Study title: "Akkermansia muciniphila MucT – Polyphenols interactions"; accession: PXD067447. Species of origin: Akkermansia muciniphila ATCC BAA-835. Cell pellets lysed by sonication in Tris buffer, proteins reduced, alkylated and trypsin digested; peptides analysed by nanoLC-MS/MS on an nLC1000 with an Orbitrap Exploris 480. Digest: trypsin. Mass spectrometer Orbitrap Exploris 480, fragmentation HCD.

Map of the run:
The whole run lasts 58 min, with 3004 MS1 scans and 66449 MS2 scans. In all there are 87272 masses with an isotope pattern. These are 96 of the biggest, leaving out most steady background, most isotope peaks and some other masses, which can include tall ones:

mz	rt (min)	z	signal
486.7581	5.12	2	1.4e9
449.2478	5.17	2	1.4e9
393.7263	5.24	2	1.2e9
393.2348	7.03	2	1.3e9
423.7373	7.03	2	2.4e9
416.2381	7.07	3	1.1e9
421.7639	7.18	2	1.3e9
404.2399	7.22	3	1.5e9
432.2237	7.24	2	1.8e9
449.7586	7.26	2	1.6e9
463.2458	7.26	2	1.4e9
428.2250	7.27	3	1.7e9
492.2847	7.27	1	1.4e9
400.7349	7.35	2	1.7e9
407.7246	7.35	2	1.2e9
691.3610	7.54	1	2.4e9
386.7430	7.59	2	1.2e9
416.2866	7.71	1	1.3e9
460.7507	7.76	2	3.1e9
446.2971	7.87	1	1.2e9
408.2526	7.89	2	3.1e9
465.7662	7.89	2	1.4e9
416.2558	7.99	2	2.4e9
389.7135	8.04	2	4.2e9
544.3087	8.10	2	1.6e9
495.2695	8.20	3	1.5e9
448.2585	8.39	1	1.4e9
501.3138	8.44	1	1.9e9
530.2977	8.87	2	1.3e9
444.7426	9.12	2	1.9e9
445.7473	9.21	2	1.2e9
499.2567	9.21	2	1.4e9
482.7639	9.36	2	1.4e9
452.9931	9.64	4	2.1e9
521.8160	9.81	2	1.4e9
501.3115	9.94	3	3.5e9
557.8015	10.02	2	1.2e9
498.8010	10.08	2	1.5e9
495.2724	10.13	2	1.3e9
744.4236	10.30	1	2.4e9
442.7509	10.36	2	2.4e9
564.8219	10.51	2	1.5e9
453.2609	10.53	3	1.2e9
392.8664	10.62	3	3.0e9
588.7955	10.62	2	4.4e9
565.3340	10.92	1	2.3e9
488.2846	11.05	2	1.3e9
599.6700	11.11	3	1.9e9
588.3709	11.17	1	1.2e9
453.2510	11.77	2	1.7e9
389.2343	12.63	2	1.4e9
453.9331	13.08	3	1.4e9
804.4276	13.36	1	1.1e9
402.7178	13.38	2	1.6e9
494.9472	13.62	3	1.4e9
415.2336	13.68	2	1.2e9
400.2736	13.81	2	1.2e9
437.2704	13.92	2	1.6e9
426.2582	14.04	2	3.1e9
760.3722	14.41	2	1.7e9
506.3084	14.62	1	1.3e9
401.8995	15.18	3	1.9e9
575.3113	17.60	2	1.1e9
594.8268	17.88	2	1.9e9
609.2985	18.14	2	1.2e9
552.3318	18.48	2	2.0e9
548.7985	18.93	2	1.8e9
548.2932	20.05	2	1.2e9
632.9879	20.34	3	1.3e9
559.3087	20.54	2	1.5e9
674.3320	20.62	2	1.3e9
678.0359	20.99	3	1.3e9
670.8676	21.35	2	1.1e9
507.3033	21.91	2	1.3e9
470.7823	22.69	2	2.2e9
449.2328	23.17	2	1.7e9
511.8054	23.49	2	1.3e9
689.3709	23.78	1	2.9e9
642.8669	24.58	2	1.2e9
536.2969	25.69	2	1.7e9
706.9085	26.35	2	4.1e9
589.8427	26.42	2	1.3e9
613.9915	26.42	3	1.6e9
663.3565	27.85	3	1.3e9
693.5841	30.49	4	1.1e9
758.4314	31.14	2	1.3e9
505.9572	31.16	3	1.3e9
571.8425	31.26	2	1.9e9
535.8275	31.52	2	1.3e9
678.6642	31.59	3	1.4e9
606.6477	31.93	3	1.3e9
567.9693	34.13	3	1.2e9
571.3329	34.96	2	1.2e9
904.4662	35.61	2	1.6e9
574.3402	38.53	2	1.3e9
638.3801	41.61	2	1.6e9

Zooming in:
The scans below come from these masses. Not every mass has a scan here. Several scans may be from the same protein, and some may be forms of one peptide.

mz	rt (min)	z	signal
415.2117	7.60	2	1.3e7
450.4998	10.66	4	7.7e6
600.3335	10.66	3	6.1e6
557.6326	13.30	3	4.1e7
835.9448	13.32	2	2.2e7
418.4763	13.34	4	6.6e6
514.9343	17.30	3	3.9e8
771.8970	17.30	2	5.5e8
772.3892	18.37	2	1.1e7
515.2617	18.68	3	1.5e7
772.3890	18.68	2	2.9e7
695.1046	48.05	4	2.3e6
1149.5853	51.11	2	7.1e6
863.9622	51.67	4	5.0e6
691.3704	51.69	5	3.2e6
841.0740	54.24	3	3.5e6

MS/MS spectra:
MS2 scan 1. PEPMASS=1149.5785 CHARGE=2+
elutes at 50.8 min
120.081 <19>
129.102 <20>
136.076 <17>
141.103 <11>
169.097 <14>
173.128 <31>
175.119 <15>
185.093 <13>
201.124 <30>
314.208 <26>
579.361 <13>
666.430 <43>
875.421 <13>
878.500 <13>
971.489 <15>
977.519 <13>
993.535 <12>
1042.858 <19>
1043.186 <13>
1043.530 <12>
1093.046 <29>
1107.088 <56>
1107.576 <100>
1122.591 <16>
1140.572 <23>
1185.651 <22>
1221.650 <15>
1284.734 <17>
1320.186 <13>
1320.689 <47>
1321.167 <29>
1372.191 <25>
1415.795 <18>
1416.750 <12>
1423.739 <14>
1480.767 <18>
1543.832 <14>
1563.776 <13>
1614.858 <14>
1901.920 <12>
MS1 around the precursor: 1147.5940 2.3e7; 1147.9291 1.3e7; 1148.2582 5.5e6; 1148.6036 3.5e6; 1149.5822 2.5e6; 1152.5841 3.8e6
Peptide matches:
#1 IPSVSFEDTTVEDAIDYLRK (prob. 0.90)
From: Type II and III secretion system protein (Amuc_1098, B2UR39)
Peak identities:
immonium F 120.081
y_1-H2O 129.102
immonium Y 136.076
y_4 579.361
b_8 875.421
y_7 878.500
y_8 993.535
y_19 2+ 1093.046
y_9 1122.591
p-H2O 2+ 1140.572
y_10 1221.650
y_12 1423.739
y_16 1901.920

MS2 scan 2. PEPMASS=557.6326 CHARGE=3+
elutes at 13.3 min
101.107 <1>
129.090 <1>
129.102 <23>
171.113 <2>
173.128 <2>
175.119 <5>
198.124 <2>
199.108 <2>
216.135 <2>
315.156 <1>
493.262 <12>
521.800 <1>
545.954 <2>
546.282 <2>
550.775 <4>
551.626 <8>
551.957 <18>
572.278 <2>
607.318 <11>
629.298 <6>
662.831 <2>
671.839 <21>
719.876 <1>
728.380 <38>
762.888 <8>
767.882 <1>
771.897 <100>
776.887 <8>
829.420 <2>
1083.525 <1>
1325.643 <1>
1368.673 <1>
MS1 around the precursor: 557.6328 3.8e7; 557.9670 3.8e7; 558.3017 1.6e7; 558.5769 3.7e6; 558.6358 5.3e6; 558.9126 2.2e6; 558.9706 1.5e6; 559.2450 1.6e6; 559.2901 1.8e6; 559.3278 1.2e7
Peptide matches:
#1 KSIELDRTVGPNGER (prob. 0.98)
From: Type II and III secretion system protein (Amuc_1098, B2UR39)
Peak identities:
a_1 101.107
y_1 175.119
b_2-H2O 198.124
b_2-NH3 199.108
b_2 216.135
y_6 2+ 315.156
y_9 2+ 493.262
b_9 2+ 521.800
y_10 2+ 550.775
p-H2O 3+ 551.626
p-NH3 3+ 551.957
y_5 572.278
y_11 2+ 607.318
y_6 629.298
y_12-H2O 2+ 662.831
y_12 2+ 671.839
y_13-NH3 2+ 719.876
y_14-H2O 2+ 762.888
y_14 2+ 771.897
y_8 829.420
y_10-NH3 1083.525
y_12-NH3 1325.643

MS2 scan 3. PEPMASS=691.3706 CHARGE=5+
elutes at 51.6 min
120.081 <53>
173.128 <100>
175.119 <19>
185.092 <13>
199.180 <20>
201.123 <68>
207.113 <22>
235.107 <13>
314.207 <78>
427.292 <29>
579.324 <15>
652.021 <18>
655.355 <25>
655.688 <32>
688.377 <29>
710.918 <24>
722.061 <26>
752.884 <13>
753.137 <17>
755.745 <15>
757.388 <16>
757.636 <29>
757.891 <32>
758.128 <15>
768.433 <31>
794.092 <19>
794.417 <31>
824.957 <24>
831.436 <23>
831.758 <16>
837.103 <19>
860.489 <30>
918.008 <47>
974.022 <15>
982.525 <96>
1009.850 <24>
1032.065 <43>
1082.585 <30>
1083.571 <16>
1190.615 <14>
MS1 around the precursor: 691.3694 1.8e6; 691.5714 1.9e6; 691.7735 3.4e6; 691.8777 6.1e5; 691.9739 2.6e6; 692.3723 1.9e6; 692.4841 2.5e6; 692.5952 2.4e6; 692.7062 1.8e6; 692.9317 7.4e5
Peptide matches:
#1 SIIIPSVSFEDTTVEDAIDYLRKKSIELDR (prob. 0.99)
From: Type II and III secretion system protein (Amuc_1098, B2UR39)
Peak identities:
immonium F 120.081
a_2 173.128
y_1 175.119
internal PS 185.092
b_2 201.123
internal SF-CO 207.113
internal SF 235.107
b_3 314.207
b_4 427.292
y_16 3+ 655.355
y_16 3+ isotope 655.688
y_17 3+ 688.377
y_11 2+ 710.918
y_18 3+ 722.061
y_19 3+ 755.745
y_12 2+ 768.433
y_20 3+ 794.092
y_21 3+ 837.103
y_7 860.489
y_15 2+ 918.008
y_16-NH3 2+ 974.022
y_16 2+ 982.525
y_17 2+ 1032.065
y_18 2+ 1082.585
y_20 2+ 1190.615

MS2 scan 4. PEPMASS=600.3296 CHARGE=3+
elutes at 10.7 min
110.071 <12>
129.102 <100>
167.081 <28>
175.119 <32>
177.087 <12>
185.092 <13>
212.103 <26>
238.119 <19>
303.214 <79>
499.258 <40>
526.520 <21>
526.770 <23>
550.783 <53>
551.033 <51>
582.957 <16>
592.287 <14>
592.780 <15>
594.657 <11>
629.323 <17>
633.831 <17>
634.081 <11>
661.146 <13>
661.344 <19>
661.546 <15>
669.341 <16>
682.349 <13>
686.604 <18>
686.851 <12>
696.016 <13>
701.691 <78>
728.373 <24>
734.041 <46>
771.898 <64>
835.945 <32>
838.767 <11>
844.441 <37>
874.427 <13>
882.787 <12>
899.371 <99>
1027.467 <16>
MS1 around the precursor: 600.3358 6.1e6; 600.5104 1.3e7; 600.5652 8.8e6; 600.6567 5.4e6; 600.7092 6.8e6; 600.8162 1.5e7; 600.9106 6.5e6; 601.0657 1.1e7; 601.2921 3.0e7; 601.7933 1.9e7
Against scan 2, the neutral mass is about 128.09 Da heavier. Shared peaks include scan 2's y_1, y_10 2+ and y_14 2+.
Peptide matches:
#1 KKSIELDRTVGPNGER (prob. 0.90)
From: Type II and III secretion system protein (Amuc_1098, B2UR39)
Peak identities:
b_2 2+ 129.102
y_1 175.119
y_4 2+ 238.119
y_10 2+ 550.783
p-NH3 3+ 594.657
y_7 728.373
y_14 2+ 771.898
y_15 2+ 835.945

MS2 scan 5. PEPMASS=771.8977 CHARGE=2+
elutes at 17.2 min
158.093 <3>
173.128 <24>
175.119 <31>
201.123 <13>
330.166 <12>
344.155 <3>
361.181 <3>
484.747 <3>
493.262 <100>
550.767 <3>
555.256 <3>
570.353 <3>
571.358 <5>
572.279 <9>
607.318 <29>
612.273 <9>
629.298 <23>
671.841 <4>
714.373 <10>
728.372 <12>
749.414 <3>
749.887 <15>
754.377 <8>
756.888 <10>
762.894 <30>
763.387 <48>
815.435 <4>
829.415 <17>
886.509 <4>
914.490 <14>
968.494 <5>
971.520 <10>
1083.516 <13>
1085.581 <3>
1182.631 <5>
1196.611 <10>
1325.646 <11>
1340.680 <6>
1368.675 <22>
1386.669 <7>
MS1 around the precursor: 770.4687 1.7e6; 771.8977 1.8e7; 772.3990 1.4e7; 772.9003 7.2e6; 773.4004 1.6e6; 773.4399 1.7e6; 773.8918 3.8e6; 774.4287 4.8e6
Compared with scan 2, this peptide measures about 128.10 Da lighter. The peaks in common include scan 2's y_1, y_5, y_6, y_8, y_9 2+, y_10 2+, y_11 2+ and y_12 2+.
Peptide matches:
#1 SIELDRTVGPNGER (prob. 0.99)
From: Type II and III secretion system protein (Amuc_1098, B2UR39)
Peak identities:
y_1-NH3 158.093
a_2 173.128
y_1 175.119
b_2 201.123
b_3 330.166
y_3-NH3 344.155
y_3 361.181
y_9-NH3 2+ 484.747
y_9 2+ 493.262
y_10 2+ 550.767
y_5-NH3 555.256
y_5 572.279
y_11 2+ 607.318
y_6-NH3 612.273
y_6 629.298
y_12 2+ 671.841
b_6 714.373
y_7 728.372
p-H2O 2+ 762.894
p-NH3 2+ 763.387
b_7 815.435
y_8 829.415
b_8 914.490
y_9-NH3 968.494
b_9 971.520
y_10-NH3 1083.516
b_11 1182.631
y_11-NH3 1196.611
y_12-NH3 1325.646
a_13 1340.680
b_13 1368.675

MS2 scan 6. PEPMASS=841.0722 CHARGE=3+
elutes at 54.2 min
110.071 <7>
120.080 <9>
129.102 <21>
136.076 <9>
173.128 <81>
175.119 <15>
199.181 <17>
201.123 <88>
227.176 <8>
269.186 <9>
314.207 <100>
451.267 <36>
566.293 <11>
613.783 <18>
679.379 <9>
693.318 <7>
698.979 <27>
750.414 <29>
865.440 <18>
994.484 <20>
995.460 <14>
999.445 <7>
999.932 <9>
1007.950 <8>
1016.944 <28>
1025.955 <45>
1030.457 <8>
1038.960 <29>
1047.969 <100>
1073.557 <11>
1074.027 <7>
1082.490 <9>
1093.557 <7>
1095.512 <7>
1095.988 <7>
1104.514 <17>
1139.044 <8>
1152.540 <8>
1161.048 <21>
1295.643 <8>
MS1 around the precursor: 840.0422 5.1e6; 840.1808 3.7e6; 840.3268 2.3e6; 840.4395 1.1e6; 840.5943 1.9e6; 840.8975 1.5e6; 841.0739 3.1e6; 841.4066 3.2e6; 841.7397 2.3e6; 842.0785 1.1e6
Against scan 3, the neutral mass is about 931.62 Da lighter. Recurring here: that scan's b_2, b_3 and y_1.
Peptide matches:
#1 SIIIPSVSFEDTTVEDAIDYLR + a calcium ion in place of two protons (+37.947 Da) (site open) (prob. 0.90)
From: Type II and III secretion system protein (Amuc_1098, B2UR39)
Peak identities:
immonium F 120.080
immonium Y 136.076
a_2 173.128
y_1 175.119
internal II-CO 199.181
b_2 201.123
internal II 227.176
b_3 314.207
y_3 451.267
y_4 566.293
y_5 679.379
y_6 750.414
y_7 865.440
y_8 994.484
y_17 2+ 999.445
y_18-H2O 2+ 1038.960
y_18 2+ 1047.969
y_9 1093.557
y_19-NH3 2+ 1095.988
y_19 2+ 1104.514
y_20-NH3 2+ 1152.540
y_20 2+ 1161.048
y_11 1295.643

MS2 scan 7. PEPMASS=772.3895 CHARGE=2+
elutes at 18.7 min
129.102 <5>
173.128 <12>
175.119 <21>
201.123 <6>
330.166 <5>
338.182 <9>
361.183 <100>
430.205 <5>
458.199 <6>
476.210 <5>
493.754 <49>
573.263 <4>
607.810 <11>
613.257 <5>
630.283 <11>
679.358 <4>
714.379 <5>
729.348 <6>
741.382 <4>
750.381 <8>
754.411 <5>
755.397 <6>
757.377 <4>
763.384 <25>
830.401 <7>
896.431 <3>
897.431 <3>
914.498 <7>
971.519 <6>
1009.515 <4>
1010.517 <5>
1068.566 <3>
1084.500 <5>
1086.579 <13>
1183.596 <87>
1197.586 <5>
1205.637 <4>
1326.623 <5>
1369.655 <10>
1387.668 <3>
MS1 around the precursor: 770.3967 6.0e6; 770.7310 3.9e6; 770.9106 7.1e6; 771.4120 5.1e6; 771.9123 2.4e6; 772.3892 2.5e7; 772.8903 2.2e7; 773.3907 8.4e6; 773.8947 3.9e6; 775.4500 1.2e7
Against scan 5, this peptide measures about 0.98 Da heavier. The peaks in common include scan 5's b_2, b_3, b_6, b_8, b_9, y_1 and y_3. Moved by the same mass: that scan's b_11 to 1183.596, b_13 to 1369.655, y_5 to 573.263, y_6 to 630.283, y_7 to 729.348.
Peptide matches:
#1 SIELDRTVGPN(deam)GER (prob. 0.99)
From: Type II and III secretion system protein (Amuc_1098, B2UR39)
Peak identities:
a_2 173.128
y_1 175.119
b_2 201.123
b_3 330.166
y_3 361.183
y_4-H2O 458.199
y_4 476.210
y_9 2+ 493.754
y_5 573.263
y_11 2+ 607.810
y_6-NH3 613.257
y_6 630.283
b_6 714.379
y_7 729.348
p-H2O 2+ 763.384
y_8 830.401
b_8 914.498
b_9 971.519
b_10 1068.566
y_10-NH3 1084.500
b_11 1183.596
y_11-NH3 1197.586
y_12-NH3 1326.623
b_13 1369.655

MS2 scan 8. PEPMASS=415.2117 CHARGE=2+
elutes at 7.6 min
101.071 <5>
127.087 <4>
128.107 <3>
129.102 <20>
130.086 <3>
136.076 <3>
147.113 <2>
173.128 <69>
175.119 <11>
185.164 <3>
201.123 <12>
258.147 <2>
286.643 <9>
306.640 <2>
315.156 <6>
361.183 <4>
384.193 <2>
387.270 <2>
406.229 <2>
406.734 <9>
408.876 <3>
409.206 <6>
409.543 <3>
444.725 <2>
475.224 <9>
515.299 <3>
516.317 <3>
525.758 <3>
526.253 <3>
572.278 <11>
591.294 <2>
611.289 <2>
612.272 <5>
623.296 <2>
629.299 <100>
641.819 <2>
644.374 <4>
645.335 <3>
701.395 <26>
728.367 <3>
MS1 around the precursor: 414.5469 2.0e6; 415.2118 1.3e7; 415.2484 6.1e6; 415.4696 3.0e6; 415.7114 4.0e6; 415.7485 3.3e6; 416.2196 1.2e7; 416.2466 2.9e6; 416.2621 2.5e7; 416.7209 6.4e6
Relative to scan 5, this peptide measures about 713.37 Da lighter. The peaks in common include scan 5's y_1, y_3, y_5, y_6 and y_7. Moved by the same mass, divided by the ion's charge: scan 5's b_8 to 201.123 (b_2 here), b_9 to 258.147 (b_3 here), y_12 2+ to 315.156 (y_6 2+ here).
Peptide matches:
#1 TVGPNGER (prob. 0.99)
From: Type II and III secretion system protein (Amuc_1098, B2UR39)
Peak identities:
a_2 173.128
y_1 175.119
b_2 201.123
b_3 258.147
y_5 2+ 286.643
y_6-NH3 2+ 306.640
y_6 2+ 315.156
y_3 361.183
y_4 475.224
y_5 572.278
y_6-H2O 611.289
y_6-NH3 612.272
y_6 629.299
y_7 728.367

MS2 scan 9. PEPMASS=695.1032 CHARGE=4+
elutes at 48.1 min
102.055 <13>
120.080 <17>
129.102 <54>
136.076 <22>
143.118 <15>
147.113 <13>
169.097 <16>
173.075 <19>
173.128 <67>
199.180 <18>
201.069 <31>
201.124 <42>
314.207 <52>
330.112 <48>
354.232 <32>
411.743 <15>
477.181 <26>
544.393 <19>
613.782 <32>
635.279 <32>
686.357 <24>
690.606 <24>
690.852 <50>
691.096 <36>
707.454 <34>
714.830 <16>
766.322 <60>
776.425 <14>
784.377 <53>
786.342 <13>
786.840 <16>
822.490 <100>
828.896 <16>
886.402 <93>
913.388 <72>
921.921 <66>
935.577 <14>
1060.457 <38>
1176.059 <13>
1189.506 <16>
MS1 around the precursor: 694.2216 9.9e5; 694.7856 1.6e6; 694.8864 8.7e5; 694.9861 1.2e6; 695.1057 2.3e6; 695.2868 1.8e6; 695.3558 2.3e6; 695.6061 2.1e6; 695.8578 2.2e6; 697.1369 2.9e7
Peptide matches:
#1 SIIIPSVSFEDTTVEDAIDYLRKK and a calcium ion in place of two protons (+37.947 Da), position not fixed by the fragments (prob. 0.40)
From: Type II and III secretion system protein (Amuc_1098, B2UR39), if the peptide is right
Peak identities:
immonium E 102.055
immonium F 120.080
y_1-H2O 129.102
immonium Y 136.076
y_1 147.113
a_2 173.128
b_2 201.124
b_3 314.207
y_5 2+ 354.232
y_6 2+ 411.743
y_4 544.393
p-H2O 4+ 690.606
p-NH3 4+ 690.852
p-NH3 4+ isotope 691.096
y_5 707.454
y_13 2+ 776.425
y_20 3+ 784.377
y_6 822.490
y_7 935.577
y_20 2+ 1176.059

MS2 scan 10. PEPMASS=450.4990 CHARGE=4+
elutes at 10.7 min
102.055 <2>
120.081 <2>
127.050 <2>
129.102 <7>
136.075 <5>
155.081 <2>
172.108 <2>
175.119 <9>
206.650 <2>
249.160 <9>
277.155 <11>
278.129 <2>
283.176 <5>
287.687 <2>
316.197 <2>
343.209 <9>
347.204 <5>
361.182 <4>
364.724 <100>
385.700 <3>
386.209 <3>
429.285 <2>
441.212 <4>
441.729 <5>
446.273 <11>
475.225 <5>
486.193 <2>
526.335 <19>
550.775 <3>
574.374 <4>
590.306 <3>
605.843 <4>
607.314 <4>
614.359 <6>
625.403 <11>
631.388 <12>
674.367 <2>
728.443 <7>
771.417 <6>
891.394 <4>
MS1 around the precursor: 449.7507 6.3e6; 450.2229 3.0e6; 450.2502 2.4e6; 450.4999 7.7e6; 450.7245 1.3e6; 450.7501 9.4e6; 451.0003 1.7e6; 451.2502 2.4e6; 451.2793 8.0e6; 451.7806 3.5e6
The same neutral mass as scan 4, at another charge and at about the same time. Recurring here: scan 4's b_2 2+, y_1 and y_10 2+.
Peptide matches:
#1 KKSIELDRTVGPNGER (prob. 0.90)
From: Type II and III secretion system protein (Amuc_1098, B2UR39)
Peak identities:
immonium E 102.055
b_2 2+ 129.102
y_1 175.119
y_5-NH3 2+ 278.129
y_3 361.182
y_4 475.225
y_10 2+ 550.775
b_11-NH3 2+ 605.843
y_11 2+ 607.314
b_11 2+ 614.359

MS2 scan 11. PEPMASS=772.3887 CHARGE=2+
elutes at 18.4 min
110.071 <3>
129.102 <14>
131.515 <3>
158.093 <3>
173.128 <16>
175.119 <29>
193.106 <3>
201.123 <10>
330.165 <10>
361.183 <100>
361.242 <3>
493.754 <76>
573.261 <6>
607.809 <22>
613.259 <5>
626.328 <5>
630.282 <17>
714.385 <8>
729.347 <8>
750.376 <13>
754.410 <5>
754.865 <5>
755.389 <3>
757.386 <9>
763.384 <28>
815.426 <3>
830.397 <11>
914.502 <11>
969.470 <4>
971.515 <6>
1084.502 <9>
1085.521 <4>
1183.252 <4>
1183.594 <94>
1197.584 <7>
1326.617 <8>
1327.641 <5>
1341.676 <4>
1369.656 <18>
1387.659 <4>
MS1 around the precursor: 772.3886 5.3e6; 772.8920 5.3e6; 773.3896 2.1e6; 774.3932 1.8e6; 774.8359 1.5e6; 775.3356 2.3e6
The same precursor as scan 7 and at about the same time. The peaks in common include that scan's y_1, y_3, y_5, y_6, y_7, y_8, y_9 2+ and y_11 2+.
Peptide matches:
#1 SIELDRTVGPN(deam)GER (prob. 0.99)
From: Type II and III secretion system protein (Amuc_1098, B2UR39)
Peak identities:
y_1-NH3 158.093
a_2 173.128
y_1 175.119
b_2 201.123
b_3 330.165
y_3 361.183
y_9 2+ 493.754
y_5 573.261
y_11 2+ 607.809
y_6-NH3 613.259
y_6 630.282
y_7 729.347
p-H2O 2+ 763.384
b_7 815.426
y_8 830.397
b_8 914.502
y_9-NH3 969.470
b_9 971.515
y_10-NH3 1084.502
b_11 1183.594
y_11-NH3 1197.584
y_12-NH3 1326.617
b_13 1369.656

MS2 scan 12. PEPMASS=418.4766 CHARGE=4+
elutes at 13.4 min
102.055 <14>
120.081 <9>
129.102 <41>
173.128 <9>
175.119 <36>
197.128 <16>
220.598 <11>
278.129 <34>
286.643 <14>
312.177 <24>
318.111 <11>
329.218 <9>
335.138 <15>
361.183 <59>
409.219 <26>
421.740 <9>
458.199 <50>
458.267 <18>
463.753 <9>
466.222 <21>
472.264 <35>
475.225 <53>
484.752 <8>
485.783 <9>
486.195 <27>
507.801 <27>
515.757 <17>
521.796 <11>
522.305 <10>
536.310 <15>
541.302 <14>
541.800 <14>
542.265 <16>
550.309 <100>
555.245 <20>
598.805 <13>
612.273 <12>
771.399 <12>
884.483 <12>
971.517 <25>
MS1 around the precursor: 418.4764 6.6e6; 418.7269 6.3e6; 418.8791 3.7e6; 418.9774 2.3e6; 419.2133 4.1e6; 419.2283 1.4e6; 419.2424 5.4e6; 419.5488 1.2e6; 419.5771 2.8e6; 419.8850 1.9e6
Compared with scan 10, this peptide measures about 128.09 Da lighter. Recurring here: that scan's y_1, y_3 and y_4. Moved by the same mass, divided by the ion's charge: that scan's b_11 2+ to 550.309 (b_10 2+ here).
Peptide matches:
#1 KSIELDRTVGPNGER (prob. 0.99)
From: Type II and III secretion system protein (Amuc_1098, B2UR39)
Peak identities:
immonium E 102.055
y_1 175.119
y_5-NH3 2+ 278.129
y_5 2+ 286.643
b_3 329.218
y_3 361.183
b_7 2+ 421.740
y_4-NH3 458.199
b_8-NH3 2+ 463.753
b_8 2+ 472.264
y_4 475.225
y_9-NH3 2+ 484.752
b_9 2+ 521.796
b_10-H2O 2+ 541.302
b_10-NH3 2+ 541.800
y_10-NH3 2+ 542.265
b_10 2+ 550.309
y_11-NH3 2+ 598.805
y_6-NH3 612.273

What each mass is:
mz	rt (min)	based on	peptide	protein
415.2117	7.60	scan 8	TVGPNGER	Type II and III secretion system protein (B2UR39)
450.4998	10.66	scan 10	KKSIELDRTVGPNGER	Type II and III secretion system protein (B2UR39)
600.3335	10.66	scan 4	KKSIELDRTVGPNGER	Type II and III secretion system protein (B2UR39)
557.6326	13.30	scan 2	KSIELDRTVGPNGER	Type II and III secretion system protein (B2UR39)
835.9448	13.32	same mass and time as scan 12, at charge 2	KSIELDRTVGPNGER	Type II and III secretion system protein (B2UR39)
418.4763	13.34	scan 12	KSIELDRTVGPNGER	Type II and III secretion system protein (B2UR39)
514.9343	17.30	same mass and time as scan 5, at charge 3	SIELDRTVGPNGER	Type II and III secretion system protein (B2UR39)
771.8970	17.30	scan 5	SIELDRTVGPNGER	Type II and III secretion system protein (B2UR39)
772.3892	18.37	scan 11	SIELDRTVGPN(deam)GER	Type II and III secretion system protein (B2UR39)
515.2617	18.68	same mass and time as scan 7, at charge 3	SIELDRTVGPN(deam)GER	Type II and III secretion system protein (B2UR39)
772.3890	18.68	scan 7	SIELDRTVGPN(deam)GER	Type II and III secretion system protein (B2UR39)
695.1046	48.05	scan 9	SIIIPSVSFEDTTVEDAIDYLRKK + a calcium ion in place of two protons (+37.947 Da) (site open) (only a guess)	Type II and III secretion system protein (B2UR39), if the peptide is right
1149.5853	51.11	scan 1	IPSVSFEDTTVEDAIDYLRK	Type II and III secretion system protein (B2UR39)
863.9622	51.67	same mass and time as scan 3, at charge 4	SIIIPSVSFEDTTVEDAIDYLRKKSIELDR	Type II and III secretion system protein (B2UR39)
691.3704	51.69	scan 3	SIIIPSVSFEDTTVEDAIDYLRKKSIELDR	Type II and III secretion system protein (B2UR39)
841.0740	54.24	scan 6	SIIIPSVSFEDTTVEDAIDYLR with a calcium ion in place of two protons (+37.947 Da) (unlocalised)	Type II and III secretion system protein (B2UR39)

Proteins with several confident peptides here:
- Scans 1, 2, 3, 4, 5, 6, 7, 8, 10, 11 and 12: 7 peptides of Type II and III secretion system protein (Amuc_1098, B2UR39). These scans cover residues 289-326 of its 907 residues. Scan 9 may belong here too.